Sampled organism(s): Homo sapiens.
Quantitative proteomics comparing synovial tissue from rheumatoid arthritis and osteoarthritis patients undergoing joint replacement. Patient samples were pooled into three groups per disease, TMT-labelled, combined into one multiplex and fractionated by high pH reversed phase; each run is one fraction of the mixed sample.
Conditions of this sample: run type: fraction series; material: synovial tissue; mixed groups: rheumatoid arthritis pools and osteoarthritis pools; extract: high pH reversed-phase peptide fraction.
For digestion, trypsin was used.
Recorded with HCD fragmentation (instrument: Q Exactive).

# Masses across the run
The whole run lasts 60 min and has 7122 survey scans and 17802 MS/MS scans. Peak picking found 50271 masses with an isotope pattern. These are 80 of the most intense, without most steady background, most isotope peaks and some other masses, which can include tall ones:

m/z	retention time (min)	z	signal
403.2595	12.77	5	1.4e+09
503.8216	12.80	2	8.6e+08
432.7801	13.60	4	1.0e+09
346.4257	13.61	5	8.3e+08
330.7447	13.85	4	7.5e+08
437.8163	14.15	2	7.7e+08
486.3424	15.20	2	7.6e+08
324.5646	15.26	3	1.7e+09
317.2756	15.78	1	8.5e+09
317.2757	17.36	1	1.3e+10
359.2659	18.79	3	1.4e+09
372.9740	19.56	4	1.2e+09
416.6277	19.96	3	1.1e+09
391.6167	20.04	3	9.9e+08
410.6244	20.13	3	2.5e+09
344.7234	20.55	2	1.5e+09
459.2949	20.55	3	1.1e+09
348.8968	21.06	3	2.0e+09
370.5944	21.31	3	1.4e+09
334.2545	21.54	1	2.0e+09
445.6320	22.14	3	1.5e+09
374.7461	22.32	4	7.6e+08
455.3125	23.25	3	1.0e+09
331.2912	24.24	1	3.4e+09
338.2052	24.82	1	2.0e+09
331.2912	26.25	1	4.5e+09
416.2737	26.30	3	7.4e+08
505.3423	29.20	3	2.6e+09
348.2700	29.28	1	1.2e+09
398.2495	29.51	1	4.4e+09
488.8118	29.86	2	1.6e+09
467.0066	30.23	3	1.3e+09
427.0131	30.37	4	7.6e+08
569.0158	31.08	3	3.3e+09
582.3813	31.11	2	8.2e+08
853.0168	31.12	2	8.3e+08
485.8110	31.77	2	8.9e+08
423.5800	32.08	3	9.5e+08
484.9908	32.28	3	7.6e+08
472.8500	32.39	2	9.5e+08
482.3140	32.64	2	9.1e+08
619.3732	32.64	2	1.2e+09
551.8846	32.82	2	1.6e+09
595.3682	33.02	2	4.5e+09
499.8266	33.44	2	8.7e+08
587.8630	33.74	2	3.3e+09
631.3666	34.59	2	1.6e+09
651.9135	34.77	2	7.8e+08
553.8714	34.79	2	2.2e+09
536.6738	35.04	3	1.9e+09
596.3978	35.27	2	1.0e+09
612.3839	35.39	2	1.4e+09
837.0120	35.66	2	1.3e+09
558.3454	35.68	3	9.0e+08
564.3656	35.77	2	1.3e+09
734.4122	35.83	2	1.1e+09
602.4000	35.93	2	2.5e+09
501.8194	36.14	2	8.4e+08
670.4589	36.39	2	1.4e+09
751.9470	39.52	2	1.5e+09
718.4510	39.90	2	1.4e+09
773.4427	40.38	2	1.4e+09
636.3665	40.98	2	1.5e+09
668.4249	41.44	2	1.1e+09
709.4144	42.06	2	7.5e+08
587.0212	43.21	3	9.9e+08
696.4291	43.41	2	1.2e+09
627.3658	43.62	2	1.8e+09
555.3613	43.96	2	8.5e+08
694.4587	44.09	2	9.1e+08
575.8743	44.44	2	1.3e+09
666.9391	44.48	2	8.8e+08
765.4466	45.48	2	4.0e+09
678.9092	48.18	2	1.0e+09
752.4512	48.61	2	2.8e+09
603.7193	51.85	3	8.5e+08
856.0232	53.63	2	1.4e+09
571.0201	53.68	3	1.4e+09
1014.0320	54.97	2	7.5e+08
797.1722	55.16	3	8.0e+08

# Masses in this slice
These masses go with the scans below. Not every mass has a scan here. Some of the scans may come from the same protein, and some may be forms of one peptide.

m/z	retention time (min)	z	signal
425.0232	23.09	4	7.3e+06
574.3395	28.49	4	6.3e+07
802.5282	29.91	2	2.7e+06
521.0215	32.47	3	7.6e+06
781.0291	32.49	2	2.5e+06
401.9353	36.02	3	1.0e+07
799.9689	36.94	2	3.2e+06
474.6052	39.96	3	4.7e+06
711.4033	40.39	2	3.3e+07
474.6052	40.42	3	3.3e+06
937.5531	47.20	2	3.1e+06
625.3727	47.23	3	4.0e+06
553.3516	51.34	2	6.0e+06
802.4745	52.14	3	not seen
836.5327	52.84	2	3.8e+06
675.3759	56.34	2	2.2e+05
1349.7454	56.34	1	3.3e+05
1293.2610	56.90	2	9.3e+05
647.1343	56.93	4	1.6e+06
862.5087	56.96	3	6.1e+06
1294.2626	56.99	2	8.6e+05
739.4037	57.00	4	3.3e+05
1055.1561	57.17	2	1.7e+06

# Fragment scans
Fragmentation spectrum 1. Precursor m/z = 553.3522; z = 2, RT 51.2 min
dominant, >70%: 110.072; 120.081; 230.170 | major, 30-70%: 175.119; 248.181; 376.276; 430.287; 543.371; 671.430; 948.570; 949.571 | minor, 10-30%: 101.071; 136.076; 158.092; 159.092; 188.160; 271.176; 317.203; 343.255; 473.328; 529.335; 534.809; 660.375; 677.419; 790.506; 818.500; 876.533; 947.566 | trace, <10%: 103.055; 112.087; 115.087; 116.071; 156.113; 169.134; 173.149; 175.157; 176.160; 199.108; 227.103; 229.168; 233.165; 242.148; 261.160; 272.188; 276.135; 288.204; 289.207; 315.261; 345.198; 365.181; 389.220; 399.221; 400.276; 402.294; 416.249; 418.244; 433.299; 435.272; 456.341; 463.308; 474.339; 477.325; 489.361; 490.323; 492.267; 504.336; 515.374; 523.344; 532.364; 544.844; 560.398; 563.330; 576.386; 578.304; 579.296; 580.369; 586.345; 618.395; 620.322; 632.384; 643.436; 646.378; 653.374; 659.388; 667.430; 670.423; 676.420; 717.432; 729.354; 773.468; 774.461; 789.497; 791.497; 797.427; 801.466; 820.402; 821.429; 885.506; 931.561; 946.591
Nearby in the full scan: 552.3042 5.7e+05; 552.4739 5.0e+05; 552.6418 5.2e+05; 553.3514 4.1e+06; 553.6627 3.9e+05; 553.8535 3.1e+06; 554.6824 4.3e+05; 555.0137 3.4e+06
Interpreted peaks: 175.119 [y1 +R]; 288.204 [y2 +L]; 435.272 [y3 +F]; 563.330 [y4 +Q]; 676.420 [y5 +L]; 789.497 [y6 +L]; 317.203 [b1 +[TMT6plex]-S]; 430.287 [b2 +L]; 543.371 [b3 +L]; 671.430 [b4 +Q]; 818.500 [b5 +F]; 158.092 [y1-NH3]; 271.176 [y2-NH3]; 418.244 [y3-NH3]; 659.388 [y5-NH3]; 801.466 [b5-NH3]; 289.207 [a1]; 402.294 [a2]; 515.374 [a3]; 643.436 [a4]; 790.506 [a5]; 389.220 [internal LQF]; 101.071 [imm(Q)]; 112.087 [imm(R-NH3)]; 120.081 [imm(F)]; 230.170 [intact tag]
Suggested sequence: [TMT6plex]-SLLQFLR
Reliability: firm
Protein: 5'-deoxynucleotidase HDDC2 (HDDC2, Q7Z4H3)

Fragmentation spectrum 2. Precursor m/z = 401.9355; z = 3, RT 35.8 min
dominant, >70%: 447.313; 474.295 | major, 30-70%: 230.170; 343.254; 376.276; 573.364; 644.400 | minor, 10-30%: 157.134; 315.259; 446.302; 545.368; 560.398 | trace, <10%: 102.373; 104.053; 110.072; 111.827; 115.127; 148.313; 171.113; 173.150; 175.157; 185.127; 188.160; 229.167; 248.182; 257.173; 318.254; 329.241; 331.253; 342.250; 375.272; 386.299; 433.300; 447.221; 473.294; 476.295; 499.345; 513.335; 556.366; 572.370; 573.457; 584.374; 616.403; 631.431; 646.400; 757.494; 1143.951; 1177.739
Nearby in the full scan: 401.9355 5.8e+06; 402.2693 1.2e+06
Interpreted peaks: 376.276 [y1 +K[TMT6plex]]; 447.313 [y2 +A]; 560.398 [y3 +L]; 631.431 [y4 +A]; 343.254 [b1 +[TMT6plex]-L]; 474.295 [b2 +M]; 573.364 [b3 +V]; 644.400 [b4 +A]; 315.259 [a1]; 446.302 [a2]; 545.368 [a3]; 616.403 [a4]; 157.134 [internal AL-CO]; 171.113 [internal VA]; 185.127 [internal AL]; 104.053 [imm(M)]; 230.170 [intact tag]
Suggested sequence: [TMT6plex]-LMVALAK[TMT6plex]
Reliability: firm
Protein: Annexin A2 (ANXA2, P07355) (or a close relative)

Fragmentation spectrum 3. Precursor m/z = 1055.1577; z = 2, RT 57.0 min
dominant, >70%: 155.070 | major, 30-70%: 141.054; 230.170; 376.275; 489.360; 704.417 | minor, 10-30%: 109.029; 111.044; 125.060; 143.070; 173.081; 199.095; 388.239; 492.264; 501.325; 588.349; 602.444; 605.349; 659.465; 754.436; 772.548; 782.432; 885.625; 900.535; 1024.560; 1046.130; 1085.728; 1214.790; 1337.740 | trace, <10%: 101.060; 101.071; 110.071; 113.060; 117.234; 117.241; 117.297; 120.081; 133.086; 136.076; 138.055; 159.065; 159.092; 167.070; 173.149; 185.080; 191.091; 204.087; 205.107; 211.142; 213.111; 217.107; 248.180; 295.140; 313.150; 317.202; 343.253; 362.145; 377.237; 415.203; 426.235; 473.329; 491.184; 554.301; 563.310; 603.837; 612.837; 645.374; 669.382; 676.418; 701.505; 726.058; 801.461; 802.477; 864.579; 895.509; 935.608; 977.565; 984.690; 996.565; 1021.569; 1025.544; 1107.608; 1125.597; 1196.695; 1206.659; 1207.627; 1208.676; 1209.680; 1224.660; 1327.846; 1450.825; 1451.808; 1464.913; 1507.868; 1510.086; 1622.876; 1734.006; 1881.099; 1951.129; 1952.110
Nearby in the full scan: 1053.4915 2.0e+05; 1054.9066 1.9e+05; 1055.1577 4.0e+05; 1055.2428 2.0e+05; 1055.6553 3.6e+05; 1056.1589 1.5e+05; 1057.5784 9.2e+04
Interpreted peaks: 376.275 [y1 +K[TMT6plex]]; 489.360 [y2 +L]; 602.444 [y3 +L]; 659.465 [y4 +G]; 772.548 [y5 +L]; 885.625 [y6 +I]; 984.690 [y7 +V]; 1085.728 [y8 +T]; 1214.790 [y9 +E]; 1464.913 [y11 +HL]; 317.202 [b1 +[TMT6plex]-S]; 388.239 [b2 +A]; 501.325 [b3 +L]; 588.349 [b4 +S]; 645.374 [b5 +G]; 782.432 [b6 +H]; 895.509 [b7 +L]; 1024.560 [b8 +E]; 1125.597 [b9 +T]; 563.310 [b9++]; 1224.660 [b10 +V]; 612.837 [b10++]; 1337.740 [b11 +I]; 669.382 [b11++]; 1450.825 [b12 +L]; 1507.868 [b13 +G]; 754.436 [b13++]; 1734.006 [b15 +LL]; 1107.608 [b9-H2O]; 554.301 [b9-H2O++]; 1206.659 [b10-H2O]; 603.837 [b10-H2O++]; 473.329 [a3]; 996.565 [a8]; 1046.130 [precursor-H2O++]; 110.071 [imm(H)]; 230.170 [intact tag]
Suggested sequence: [TMT6plex]-SALSGHLETVILGLLK[TMT6plex]
Reliability: firm
Protein: Annexin A2 (ANXA2, P07355) (or a close relative)

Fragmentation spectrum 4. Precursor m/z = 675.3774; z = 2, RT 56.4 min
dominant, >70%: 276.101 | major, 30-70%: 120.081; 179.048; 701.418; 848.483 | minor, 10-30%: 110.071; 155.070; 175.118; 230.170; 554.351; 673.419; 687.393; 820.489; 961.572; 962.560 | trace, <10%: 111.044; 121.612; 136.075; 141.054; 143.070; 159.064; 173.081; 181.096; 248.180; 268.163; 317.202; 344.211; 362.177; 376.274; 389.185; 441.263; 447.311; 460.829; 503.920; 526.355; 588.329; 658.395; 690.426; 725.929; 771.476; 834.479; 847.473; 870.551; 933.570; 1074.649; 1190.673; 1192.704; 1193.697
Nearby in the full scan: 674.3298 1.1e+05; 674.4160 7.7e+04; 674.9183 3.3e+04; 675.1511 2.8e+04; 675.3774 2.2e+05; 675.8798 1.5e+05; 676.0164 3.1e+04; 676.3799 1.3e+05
Interpreted peaks: 179.048 [y1 +C[Carbamidomethyl]]; 276.101 [y2 +P]; 389.185 [y3 +L]; 441.263 [b3 +[TMT6plex]-GPG]; 554.351 [b4 +L]; 701.418 [b5 +F]; 848.483 [b6 +F]; 961.572 [b7 +I]; 1074.649 [b8 +L]; 526.355 [a4]; 673.419 [a5]; 820.489 [a6]; 933.570 [a7]; 120.081 [imm(F)]; 230.170 [intact tag]
Suggested sequence: [TMT6plex]-GPGLFFILPC[Carbamidomethyl]
Reliability: firm
Protein: Stomatin (STOM, P27105)

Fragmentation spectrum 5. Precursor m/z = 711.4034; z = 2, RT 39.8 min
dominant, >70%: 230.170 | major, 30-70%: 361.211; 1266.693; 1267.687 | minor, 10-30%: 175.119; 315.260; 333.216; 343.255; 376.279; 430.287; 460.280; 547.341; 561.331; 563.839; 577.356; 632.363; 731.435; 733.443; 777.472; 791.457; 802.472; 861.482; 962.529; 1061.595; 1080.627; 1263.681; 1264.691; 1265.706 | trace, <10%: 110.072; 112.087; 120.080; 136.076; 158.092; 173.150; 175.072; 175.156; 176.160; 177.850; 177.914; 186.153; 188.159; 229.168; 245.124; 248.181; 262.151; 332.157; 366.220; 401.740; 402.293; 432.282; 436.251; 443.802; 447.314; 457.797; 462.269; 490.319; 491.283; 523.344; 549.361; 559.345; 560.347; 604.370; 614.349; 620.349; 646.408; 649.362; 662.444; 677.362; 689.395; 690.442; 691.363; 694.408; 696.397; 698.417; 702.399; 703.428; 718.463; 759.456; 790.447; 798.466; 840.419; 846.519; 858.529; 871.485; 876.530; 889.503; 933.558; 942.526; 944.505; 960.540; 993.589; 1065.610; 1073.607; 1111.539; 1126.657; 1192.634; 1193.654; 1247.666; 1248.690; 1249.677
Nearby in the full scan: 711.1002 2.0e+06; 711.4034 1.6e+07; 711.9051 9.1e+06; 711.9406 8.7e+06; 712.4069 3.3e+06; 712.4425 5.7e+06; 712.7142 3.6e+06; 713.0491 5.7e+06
Interpreted peaks: 175.119 [y1 +R]; 262.151 [y2 +S]; 462.269 [y4 +LS]; 790.447 [y8]; 861.482 [y9 +A]; 962.529 [y10 +T]; 1061.595 [y11 +V]; 361.211 [b1 +[TMT6plex]-M]; 460.280 [b2 +V]; 561.331 [b3 +T]; 632.363 [b4 +A]; 731.435 [b5 +V]; 802.472 [b6 +A]; 889.503 [b7 +S]; 960.540 [b8 +A]; 158.092 [y1-NH3]; 245.124 [y2-NH3]; 332.157 [y3-NH3]; 614.349 [b4-H2O]; 871.485 [b7-H2O]; 942.526 [b8-H2O]; 333.216 [a1]; 432.282 [a2]; 604.370 [a4]; 702.399 [precursor-H2O++]; 112.087 [imm(R-NH3)]; 230.170 [intact tag]
Suggested sequence: [TMT6plex]-MVTAVASALSSR
Reliability: firm
Protein: Hemoglobin subunit gamma-1 (HBG1, P69891) (or a close relative)
Likely also present: [TMT6plex]-LSFISVGNK[TMT6plex]/2 at m/z 711.94, with 376.279 [y1]; 430.287 [b2]; 490.319 [y2]; 547.341 [y3]; 577.356 [b3]; 646.408 [y4]; 690.442 [b4]; 733.443 [y5]; 777.472 [b5]; 933.558 [b7]; 993.589 [y7]; 1080.627 [y8]

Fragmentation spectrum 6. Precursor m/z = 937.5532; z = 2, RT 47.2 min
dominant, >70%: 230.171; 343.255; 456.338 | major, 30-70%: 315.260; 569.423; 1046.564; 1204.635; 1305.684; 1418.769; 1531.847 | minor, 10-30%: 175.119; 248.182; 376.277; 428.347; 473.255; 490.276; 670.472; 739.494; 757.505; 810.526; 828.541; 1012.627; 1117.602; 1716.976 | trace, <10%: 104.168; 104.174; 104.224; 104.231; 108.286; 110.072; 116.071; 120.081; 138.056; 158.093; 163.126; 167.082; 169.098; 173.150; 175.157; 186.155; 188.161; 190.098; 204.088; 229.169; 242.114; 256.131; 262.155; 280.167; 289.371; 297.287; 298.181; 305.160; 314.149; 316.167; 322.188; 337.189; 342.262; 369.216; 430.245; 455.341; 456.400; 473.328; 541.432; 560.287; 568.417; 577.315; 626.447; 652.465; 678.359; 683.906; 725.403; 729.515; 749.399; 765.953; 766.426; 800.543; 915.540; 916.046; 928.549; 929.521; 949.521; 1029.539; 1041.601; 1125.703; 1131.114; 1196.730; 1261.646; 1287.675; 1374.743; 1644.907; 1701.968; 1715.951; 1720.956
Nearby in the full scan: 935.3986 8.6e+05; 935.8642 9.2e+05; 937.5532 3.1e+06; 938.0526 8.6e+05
Interpreted peaks: 175.119 [y1 +R]; 322.188 [y2 +F]; 490.276 [y4 +PA]; 577.315 [y5 +S]; 678.359 [y6 +T]; 749.399 [y7 +A]; 1046.564 [y10 +PSL]; 1117.602 [y11 +A]; 1204.635 [y12 +S]; 1305.684 [y13 +T]; 1418.769 [y14 +L]; 1531.847 [y15 +L]; 766.426 [y15++]; 343.255 [b1 +[TMT6plex]-L]; 456.338 [b2 +L]; 569.423 [b3 +L]; 670.472 [b4 +T]; 757.505 [b5 +S]; 828.541 [b6 +A]; 1012.627 [b8 +PS]; 1125.703 [b9 +L]; 158.093 [y1-NH3]; 305.160 [y2-NH3]; 473.255 [y4-NH3]; 560.287 [y5-NH3]; 1029.539 [y10-NH3]; 1287.675 [y13-H2O]; 652.465 [b4-H2O]; 739.494 [b5-H2O]; 810.526 [b6-H2O]; 315.260 [a1]; 428.347 [a2]; 541.432 [a3]; 800.543 [a6]; 928.549 [precursor-H2O++]; 169.098 [internal AP]; 256.131 [internal SAP]; 316.167 [internal PAF]; 369.216 [internal APSL]; 120.081 [imm(F)]; 230.171 [intact tag]
Suggested sequence: [TMT6plex]-LLLTSAPSLATSPAFR
Reliability: firm
Protein: Alpha-N-acetylglucosaminidase (NAGLU, P54802)

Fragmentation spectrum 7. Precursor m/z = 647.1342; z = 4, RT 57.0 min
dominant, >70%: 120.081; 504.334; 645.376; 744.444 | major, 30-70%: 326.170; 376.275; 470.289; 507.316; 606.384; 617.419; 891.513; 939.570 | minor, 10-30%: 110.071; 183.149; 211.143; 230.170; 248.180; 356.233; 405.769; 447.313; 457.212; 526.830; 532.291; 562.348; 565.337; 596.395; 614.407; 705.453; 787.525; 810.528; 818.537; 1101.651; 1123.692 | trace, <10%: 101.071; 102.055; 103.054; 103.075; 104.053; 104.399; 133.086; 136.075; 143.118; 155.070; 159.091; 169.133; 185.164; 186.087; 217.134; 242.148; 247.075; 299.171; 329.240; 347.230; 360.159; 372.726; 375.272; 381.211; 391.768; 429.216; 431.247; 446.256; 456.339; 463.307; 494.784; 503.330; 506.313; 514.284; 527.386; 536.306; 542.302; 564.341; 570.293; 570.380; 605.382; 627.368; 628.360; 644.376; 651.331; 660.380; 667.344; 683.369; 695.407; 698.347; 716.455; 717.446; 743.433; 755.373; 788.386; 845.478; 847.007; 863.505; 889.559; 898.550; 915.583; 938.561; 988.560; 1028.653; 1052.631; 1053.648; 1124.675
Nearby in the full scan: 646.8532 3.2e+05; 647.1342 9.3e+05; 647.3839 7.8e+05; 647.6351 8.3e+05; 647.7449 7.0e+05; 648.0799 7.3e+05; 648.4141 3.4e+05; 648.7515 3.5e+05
Interpreted peaks: 376.275 [y1 +K[TMT6plex]]; 447.313 [y2 +A]; 504.334 [y3 +G]; 617.419 [y4 +I]; 787.525 [y6 +GI]; 915.583 [y7 +Q]; 431.247 [b2 +[TMT6plex]-NS]; 532.291 [b3 +T]; 645.376 [b4 +I]; 744.444 [b5 +V]; 891.513 [b6 +F]; 988.560 [b7 +P]; 1101.651 [b8 +L]; 898.550 [y7-NH3]; 514.284 [b3-H2O]; 627.368 [b4-H2O]; 716.455 [a5]; 183.149 [internal PL-CO]; 186.087 [internal QG]; 211.143 [internal PL]; 242.148 [internal LQ]; 247.075 [internal DM]; 299.171 [internal LQG]; 326.170 [internal PID]; 360.159 [internal IDM]; 457.212 [internal PIDM]; 536.306 [internal PLPID]; 570.293 [internal PIDML]; 667.344 [internal PLPIDM]; 101.071 [imm(Q)]; 104.053 [imm(M)]; 120.081 [imm(F)]; 230.170 [intact tag]
Suggested sequence: [TMT6plex]-NSTIVFPLPIDMLQGIIGAK[TMT6plex]
Reliability: firm
Protein: Stomatin (STOM, P27105)
Likely also present: [TMT6plex]-ILASPVELALVVMK[TMT6plex]/3 at m/z 647.75, with 456.339 [b2]; 507.316 [y2]; 606.384 [y3]; 614.407 [b4]; 705.453 [y4]; 810.528 [b6]; 818.537 [y5]; 939.570 [b7]; 1123.692 [b9]

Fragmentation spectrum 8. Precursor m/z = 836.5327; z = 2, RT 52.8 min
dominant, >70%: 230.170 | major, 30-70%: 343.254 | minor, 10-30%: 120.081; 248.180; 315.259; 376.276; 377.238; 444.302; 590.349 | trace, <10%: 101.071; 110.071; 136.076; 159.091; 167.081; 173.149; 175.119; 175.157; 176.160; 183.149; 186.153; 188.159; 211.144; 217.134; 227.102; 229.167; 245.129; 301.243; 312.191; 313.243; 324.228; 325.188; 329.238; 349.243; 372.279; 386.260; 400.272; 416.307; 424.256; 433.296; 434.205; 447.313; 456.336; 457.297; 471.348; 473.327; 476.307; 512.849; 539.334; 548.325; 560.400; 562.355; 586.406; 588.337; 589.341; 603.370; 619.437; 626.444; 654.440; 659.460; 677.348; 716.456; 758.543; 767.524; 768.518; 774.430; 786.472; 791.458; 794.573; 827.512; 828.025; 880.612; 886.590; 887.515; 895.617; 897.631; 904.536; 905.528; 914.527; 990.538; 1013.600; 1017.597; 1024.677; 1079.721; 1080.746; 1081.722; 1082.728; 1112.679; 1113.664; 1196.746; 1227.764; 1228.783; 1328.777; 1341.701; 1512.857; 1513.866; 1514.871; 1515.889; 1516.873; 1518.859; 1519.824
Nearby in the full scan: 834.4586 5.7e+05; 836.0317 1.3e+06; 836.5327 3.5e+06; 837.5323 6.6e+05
Interpreted peaks: 376.276 [y1 +K[TMT6plex]]; 447.313 [y2 +A]; 560.400 [y3 +L]; 659.460 [y4 +V]; 758.543 [y5 +V]; 886.590 [y6 +Q]; 1082.728 [y8 +PV]; 1196.746 [y9 +N]; 377.238 [b1 +[TMT6plex]-F]; 476.307 [b2 +V]; 590.349 [b3 +N]; 786.472 [b5 +PV]; 914.527 [b6 +Q]; 1013.600 [b7 +V]; 1112.679 [b8 +V]; 349.243 [a1]; 562.355 [a3]; 828.025 [precursor-NH3++]; 325.188 [internal PVQ]; 424.256 [internal PVQV]; 101.071 [imm(Q)]; 120.081 [imm(F)]; 230.170 [intact tag]
Suggested sequence: [TMT6plex]-FVNPVQVVLAK[TMT6plex]
Reliability: firm
Protein: Intermembrane lipid transfer protein VPS13D (VPS13D, Q5THJ4)

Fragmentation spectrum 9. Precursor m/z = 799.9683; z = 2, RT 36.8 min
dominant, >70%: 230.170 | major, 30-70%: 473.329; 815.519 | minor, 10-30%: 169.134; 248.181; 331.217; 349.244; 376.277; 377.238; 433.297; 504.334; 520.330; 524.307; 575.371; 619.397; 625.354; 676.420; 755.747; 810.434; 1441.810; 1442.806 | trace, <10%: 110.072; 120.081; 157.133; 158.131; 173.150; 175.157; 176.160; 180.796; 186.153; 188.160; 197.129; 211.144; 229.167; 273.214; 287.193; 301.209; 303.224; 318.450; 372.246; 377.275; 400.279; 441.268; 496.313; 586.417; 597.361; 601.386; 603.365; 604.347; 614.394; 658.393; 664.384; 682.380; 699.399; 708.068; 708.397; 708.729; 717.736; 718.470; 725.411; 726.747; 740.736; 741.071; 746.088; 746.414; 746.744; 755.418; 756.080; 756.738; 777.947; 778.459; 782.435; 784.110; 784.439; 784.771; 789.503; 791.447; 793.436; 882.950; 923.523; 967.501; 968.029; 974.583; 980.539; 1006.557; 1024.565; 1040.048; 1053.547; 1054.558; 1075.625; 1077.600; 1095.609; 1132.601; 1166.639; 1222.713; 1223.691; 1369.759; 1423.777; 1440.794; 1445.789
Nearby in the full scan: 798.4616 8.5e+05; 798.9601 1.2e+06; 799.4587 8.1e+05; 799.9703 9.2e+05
Interpreted peaks: 376.277 [y1 +K[TMT6plex]]; 433.297 [y2 +G]; 504.334 [y3 +A]; 575.371 [y4 +A]; 676.420 [y5 +T]; 789.503 [y6 +I]; 974.583 [y8 +GQ]; 1075.625 [y9 +T]; 377.238 [b1 +[TMT6plex]-F]; 524.307 [b2 +F]; 625.354 [b3 +T]; 682.380 [b4 +G]; 810.434 [b5 +Q]; 923.523 [b6 +I]; 1024.565 [b7 +T]; 1095.609 [b8 +A]; 1166.639 [b9 +A]; 1006.557 [b7-H2O]; 1077.600 [b8-H2O]; 349.244 [a1]; 496.313 [a2]; 597.361 [a3]; 782.435 [a5]; 120.081 [imm(F)]; 230.170 [intact tag]
Suggested sequence: [TMT6plex]-FFTGQITAAGK[TMT6plex]
Reliability: firm
Protein: NAD(P) transhydrogenase, mitochondrial (NNT, Q13423)

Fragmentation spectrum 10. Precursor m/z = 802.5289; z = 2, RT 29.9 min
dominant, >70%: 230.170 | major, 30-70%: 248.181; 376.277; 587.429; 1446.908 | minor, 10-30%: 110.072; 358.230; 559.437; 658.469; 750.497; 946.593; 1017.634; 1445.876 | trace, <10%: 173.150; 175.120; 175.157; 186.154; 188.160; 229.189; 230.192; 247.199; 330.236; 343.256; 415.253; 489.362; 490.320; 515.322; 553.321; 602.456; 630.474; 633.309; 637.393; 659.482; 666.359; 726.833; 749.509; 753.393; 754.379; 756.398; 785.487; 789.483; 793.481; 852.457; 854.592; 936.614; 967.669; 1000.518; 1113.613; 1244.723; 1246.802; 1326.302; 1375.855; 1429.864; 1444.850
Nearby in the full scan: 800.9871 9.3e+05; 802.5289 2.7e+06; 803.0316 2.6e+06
Interpreted peaks: 376.277 [y1 +K[TMT6plex]]; 490.320 [y2 +N]; 637.393 [y3 +F]; 946.593 [y6 +PVL]; 1017.634 [y7 +A]; 587.429 [b1 +[TMT6plex]-K[TMT6plex]]; 658.469 [b2 +A]; 854.592 [b4 +PV]; 967.669 [b5 +L]; 559.437 [a1]; 630.474 [a2]; 230.170 [intact tag]
Suggested sequence: [TMT6plex]-K[TMT6plex]APVLFNK[TMT6plex]
Reliability: firm
Protein: NAD(P) transhydrogenase, mitochondrial (NNT, Q13423)

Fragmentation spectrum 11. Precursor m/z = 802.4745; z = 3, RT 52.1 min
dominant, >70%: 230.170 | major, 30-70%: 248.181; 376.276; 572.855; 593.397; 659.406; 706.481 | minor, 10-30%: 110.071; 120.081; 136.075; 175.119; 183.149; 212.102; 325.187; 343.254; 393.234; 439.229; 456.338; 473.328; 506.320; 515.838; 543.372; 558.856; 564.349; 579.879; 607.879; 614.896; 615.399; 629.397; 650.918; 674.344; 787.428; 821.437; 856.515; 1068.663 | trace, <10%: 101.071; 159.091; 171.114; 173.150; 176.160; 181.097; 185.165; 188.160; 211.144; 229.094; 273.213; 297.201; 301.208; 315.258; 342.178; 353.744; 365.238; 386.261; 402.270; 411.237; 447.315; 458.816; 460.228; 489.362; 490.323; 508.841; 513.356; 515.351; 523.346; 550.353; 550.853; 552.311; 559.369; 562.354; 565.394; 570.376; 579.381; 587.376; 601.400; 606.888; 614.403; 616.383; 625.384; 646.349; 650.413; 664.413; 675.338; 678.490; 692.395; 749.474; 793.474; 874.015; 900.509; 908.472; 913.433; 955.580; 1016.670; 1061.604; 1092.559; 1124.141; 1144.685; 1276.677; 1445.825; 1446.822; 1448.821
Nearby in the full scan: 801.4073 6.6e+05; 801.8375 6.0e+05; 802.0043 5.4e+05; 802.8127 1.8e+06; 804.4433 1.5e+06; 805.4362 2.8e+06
Interpreted peaks: 376.276 [y1 +K[TMT6plex]]; 562.354 [y2 +W]; 659.406 [y3 +P]; 1016.670 [y4 +K[TMT6plex]]; 508.841 [y4++]; 749.474 [y9++]; 393.234 [b1 +[TMT6plex]-Y]; 506.320 [b2 +L]; 692.395 [b3 +W]; 821.437 [b4 +E]; 908.472 [b5 +S]; 1092.559 [b7 +PS]; 1276.677 [b9 +LA]; 874.015 [b11++ +IK[TMT6plex]]; 365.238 [a1]; 664.413 [a3]; 136.075 [imm(Y)]; 159.091 [imm(W)]; 230.170 [intact tag]
Suggested sequence: [TMT6plex]-YLWESPSLAIK[TMT6plex]PWK[TMT6plex]
Reliability: good
Protein: Elongator complex protein 1 (ELP1, O95163)

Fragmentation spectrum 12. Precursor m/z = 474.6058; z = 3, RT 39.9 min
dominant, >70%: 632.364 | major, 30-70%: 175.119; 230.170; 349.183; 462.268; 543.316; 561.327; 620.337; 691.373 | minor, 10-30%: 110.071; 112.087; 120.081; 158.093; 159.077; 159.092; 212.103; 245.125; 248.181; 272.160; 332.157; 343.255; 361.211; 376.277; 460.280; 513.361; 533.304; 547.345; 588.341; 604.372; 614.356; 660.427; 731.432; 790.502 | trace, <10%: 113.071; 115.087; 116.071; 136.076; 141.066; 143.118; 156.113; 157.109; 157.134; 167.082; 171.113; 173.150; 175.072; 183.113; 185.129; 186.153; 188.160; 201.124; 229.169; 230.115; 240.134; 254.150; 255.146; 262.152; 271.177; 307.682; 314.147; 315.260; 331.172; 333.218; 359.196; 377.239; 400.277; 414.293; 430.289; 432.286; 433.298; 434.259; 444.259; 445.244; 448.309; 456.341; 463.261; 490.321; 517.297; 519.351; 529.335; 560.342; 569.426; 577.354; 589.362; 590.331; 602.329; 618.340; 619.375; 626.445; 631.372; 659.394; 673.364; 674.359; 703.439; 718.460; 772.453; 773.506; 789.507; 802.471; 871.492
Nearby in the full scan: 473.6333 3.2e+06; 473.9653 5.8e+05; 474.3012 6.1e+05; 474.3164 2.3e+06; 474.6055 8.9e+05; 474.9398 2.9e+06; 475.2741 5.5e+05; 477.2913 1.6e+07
Same neutral mass as scan 5, in a different charge state and at about the same time. Recurring here: scan 5's b2, b3, b4, b5, b6, y1, y2 and y4.
Interpreted peaks: 175.119 [y1 +R]; 262.152 [y2 +S]; 349.183 [y3 +S]; 462.268 [y4 +L]; 533.304 [y5 +A]; 620.337 [y6 +S]; 691.373 [y7 +A]; 361.211 [b1 +[TMT6plex]-M]; 460.280 [b2 +V]; 561.327 [b3 +T]; 632.364 [b4 +A]; 731.432 [b5 +V]; 802.471 [b6 +A]; 157.109 [y1-H2O]; 158.093 [y1-NH3]; 245.125 [y2-NH3]; 331.172 [y3-H2O]; 332.157 [y3-NH3]; 444.259 [y4-H2O]; 445.244 [y4-NH3]; 602.329 [y6-H2O]; 673.364 [y7-H2O]; 543.316 [b3-H2O]; 614.356 [b4-H2O]; 871.492 [b7-H2O]; 333.218 [a1]; 432.286 [a2]; 604.372 [a4]; 703.439 [a5]; 141.066 [internal AS-H2O]; 143.118 [internal AV-CO]; 157.134 [internal AL-CO]; 159.077 [internal AS]; 171.113 [internal AV]; 175.072 [internal SS]; 183.113 [internal VT-H2O]; 185.129 [internal AL]; 201.124 [internal VT]; 212.103 [internal ASA-H2O]; 230.115 [internal ASA]; 254.150 [internal VTA-H2O]; 272.160 [internal VTA]; 359.196 [internal SALS]; 112.087 [imm(R-NH3)]; 230.170 [intact tag]
Suggested sequence: [TMT6plex]-MVTAVASALSSR
Reliability: firm
Protein: Hemoglobin subunit gamma-1 (HBG1, P69891) (or a close relative)

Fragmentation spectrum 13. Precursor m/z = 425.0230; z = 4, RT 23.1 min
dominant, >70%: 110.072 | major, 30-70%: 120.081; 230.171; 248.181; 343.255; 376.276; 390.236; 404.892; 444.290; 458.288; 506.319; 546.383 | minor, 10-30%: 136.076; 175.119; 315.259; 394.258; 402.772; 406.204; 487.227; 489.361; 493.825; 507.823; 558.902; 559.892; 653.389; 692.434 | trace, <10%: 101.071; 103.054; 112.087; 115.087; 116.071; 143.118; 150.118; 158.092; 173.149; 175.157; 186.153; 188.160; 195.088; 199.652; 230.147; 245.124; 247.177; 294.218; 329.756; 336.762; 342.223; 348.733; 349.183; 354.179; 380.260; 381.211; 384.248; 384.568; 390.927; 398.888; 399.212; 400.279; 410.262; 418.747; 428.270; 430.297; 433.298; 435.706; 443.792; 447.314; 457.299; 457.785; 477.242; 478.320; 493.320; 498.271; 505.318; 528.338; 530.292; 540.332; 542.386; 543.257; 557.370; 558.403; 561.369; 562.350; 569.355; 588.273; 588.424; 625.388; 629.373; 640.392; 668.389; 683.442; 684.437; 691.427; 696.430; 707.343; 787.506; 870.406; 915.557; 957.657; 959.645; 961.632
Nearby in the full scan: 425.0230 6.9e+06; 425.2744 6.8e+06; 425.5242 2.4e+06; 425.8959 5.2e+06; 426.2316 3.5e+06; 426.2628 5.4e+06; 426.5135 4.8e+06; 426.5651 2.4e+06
Interpreted peaks: nothing assigned
Suggested sequence: no confident match

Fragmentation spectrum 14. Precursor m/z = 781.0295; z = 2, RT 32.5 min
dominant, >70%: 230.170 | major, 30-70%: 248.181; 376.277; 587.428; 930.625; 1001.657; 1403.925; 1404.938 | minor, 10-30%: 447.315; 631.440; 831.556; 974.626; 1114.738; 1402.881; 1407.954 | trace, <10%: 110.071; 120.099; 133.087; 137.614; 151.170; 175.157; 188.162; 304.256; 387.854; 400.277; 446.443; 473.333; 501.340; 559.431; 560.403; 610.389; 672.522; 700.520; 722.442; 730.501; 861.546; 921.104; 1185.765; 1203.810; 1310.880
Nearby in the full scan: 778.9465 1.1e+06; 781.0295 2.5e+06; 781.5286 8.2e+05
Compared with scan 2, this peptide measures about 357.26 Da heavier. Recurring here: that scan's y1, y2, y3 and y4. Shifted by that mass: scan 2's b1 to 700.520 (b2 here), b2 to 831.556 (b3 here), b3 to 930.625 (b4 here), b4 to 1001.657 (b5 here).
Interpreted peaks: 376.277 [y1 +K[TMT6plex]]; 447.315 [y2 +A]; 560.403 [y3 +L]; 631.440 [y4 +A]; 730.501 [y5 +V]; 861.546 [y6 +M]; 974.626 [y7 +L]; 587.428 [b1 +[TMT6plex]-K[TMT6plex]]; 700.520 [b2 +L]; 831.556 [b3 +M]; 930.625 [b4 +V]; 1001.657 [b5 +A]; 501.340 [b5++]; 1114.738 [b6 +L]; 1185.765 [b7 +A]; 559.431 [a1]; 672.522 [a2]; 230.170 [intact tag]
Suggested sequence: [TMT6plex]-K[TMT6plex]LMVALAK[TMT6plex]
Reliability: firm
Protein: Annexin A2 (ANXA2, P07355) (or a close relative)

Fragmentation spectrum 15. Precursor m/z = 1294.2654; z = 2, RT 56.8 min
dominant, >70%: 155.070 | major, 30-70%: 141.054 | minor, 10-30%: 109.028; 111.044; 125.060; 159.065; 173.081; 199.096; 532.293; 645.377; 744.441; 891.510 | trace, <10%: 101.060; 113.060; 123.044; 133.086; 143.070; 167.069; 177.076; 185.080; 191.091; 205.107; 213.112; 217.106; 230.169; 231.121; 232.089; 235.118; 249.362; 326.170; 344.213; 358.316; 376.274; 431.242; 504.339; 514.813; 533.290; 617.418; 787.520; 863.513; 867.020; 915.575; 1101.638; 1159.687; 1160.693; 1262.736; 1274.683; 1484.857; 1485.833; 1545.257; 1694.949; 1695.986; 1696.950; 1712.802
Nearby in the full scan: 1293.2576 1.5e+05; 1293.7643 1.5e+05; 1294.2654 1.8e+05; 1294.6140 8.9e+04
Interpreted peaks: 376.274 [y1 +K[TMT6plex]]; 504.339 [y3 +GA]; 617.418 [y4 +I]; 787.520 [y6 +GI]; 915.575 [y7 +Q]; 1159.687 [y9 +ML]; 1484.857 [y12 +PID]; 344.213 [b1 +[TMT6plex]-N]; 431.242 [b2 +S]; 532.293 [b3 +T]; 645.377 [b4 +I]; 744.441 [b5 +V]; 891.510 [b6 +F]; 1101.638 [b8 +PL]; 863.513 [a6]; 326.170 [internal PID]; 230.169 [intact tag]; 1160.693 [y9 M+1]
Suggested sequence: [TMT6plex]-NSTIVFPLPIDMLQGIIGAK[TMT6plex] at M+2
Reliability: firm
Protein: Stomatin (STOM, P27105)

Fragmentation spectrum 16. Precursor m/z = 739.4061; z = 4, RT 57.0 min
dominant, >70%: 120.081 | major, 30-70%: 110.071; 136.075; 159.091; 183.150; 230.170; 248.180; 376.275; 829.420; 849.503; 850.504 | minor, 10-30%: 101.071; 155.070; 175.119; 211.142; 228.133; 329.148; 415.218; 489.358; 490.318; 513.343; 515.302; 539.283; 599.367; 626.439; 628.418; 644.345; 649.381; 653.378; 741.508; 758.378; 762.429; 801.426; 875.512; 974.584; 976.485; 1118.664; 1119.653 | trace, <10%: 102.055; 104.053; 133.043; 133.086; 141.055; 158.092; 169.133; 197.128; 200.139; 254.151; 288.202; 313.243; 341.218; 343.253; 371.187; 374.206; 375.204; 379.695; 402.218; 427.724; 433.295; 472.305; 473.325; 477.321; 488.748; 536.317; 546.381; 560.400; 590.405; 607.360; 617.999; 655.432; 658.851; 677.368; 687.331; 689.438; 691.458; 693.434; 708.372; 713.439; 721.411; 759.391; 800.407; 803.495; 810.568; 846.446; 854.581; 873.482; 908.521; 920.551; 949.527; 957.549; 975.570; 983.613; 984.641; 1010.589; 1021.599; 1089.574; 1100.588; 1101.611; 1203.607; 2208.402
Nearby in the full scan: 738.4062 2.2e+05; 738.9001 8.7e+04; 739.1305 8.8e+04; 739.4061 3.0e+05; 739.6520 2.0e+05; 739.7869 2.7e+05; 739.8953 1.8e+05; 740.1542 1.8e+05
Interpreted peaks: 329.148 [y2 +YF]; 539.283 [y4 +PL]; 1010.589 [y6 +NK[TMT6plex]]; 402.218 [b2 +[TMT6plex]-GD]; 515.302 [b3 +L]; 644.345 [b4 +E]; 758.378 [b5 +N]; 829.420 [b6 +A]; 976.485 [b7 +F]; 1089.574 [b8 +L]; 1203.607 [b9 +N]; 801.426 [a6]; 341.218 [internal LNL]; 374.206 [internal PLY]; 101.071 [imm(Q)]; 102.055 [imm(E)]; 120.081 [imm(F)]; 133.043 [imm(C(cam))]; 136.075 [imm(Y)]; 230.170 [intact tag]
Suggested sequence: [TMT6plex]-GDLENAFLNLVQC[Carbamidomethyl]IQNK[TMT6plex]PLYF
Reliability: firm
Protein: Annexin A2 (ANXA2, P07355)

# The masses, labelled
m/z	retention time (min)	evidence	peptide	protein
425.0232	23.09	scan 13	unknown	-
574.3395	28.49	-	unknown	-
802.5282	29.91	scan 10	[TMT6plex]-K[TMT6plex]APVLFNK[TMT6plex]	NNT
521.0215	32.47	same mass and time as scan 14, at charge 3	[TMT6plex]-K[TMT6plex]LMVALAK[TMT6plex]	ANXA2 (or a close relative)
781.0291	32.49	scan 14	[TMT6plex]-K[TMT6plex]LMVALAK[TMT6plex]	ANXA2 (or a close relative)
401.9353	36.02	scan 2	[TMT6plex]-LMVALAK[TMT6plex]	ANXA2 (or a close relative)
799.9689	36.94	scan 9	[TMT6plex]-FFTGQITAAGK[TMT6plex]	NNT
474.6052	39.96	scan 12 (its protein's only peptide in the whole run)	[TMT6plex]-MVTAVASALSSR	HBG1 (or a close relative) (rests on one peptide)
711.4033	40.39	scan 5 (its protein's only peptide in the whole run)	[TMT6plex]-MVTAVASALSSR	HBG1 (or a close relative) (rests on one peptide)
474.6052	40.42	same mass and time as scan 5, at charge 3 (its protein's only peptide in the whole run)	[TMT6plex]-MVTAVASALSSR	HBG1 (or a close relative) (rests on one peptide)
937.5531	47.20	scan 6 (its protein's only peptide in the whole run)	[TMT6plex]-LLLTSAPSLATSPAFR	NAGLU (rests on one peptide)
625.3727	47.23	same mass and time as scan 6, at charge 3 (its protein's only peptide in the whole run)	[TMT6plex]-LLLTSAPSLATSPAFR	NAGLU (rests on one peptide)
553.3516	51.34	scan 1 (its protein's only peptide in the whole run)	[TMT6plex]-SLLQFLR	HDDC2 (rests on one peptide)
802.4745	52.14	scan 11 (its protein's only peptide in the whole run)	[TMT6plex]-YLWESPSLAIK[TMT6plex]PWK[TMT6plex]	ELP1 (rests on one peptide)
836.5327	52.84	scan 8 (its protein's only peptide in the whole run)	[TMT6plex]-FVNPVQVVLAK[TMT6plex]	VPS13D (rests on one peptide)
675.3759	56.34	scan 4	[TMT6plex]-GPGLFFILPC[Carbamidomethyl]	STOM
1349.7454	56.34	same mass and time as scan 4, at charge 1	[TMT6plex]-GPGLFFILPC[Carbamidomethyl]	STOM
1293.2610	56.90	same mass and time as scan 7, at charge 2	[TMT6plex]-NSTIVFPLPIDMLQGIIGAK[TMT6plex]	STOM
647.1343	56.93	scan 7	[TMT6plex]-NSTIVFPLPIDMLQGIIGAK[TMT6plex]	STOM
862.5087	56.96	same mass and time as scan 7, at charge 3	[TMT6plex]-NSTIVFPLPIDMLQGIIGAK[TMT6plex]	STOM
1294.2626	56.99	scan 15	[TMT6plex]-NSTIVFPLPIDMLQGIIGAK[TMT6plex] at M+2	STOM
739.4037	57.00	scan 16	[TMT6plex]-GDLENAFLNLVQC[Carbamidomethyl]IQNK[TMT6plex]PLYF	ANXA2
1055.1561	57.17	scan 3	[TMT6plex]-SALSGHLETVILGLLK[TMT6plex]	ANXA2 (or a close relative)

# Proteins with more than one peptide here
- Scans 2, 3, 14 and 16: 4 peptides of Annexin A2 (ANXA2, P07355). These scans cover residues 89-104, 169-176 and 250-270 of its 339 residues. 3 of the peptides could also come from a close relative.
- Scans 4, 7 and 15: 2 peptides of Stomatin (STOM, P27105). These scans cover residues 78-87 and 264-283 of its 288 residues.
- Scans 9 and 10: 2 peptides of NAD(P) transhydrogenase, mitochondrial (NNT, Q13423). These scans cover residues 214-224 and 324-331 of its 1086 residues.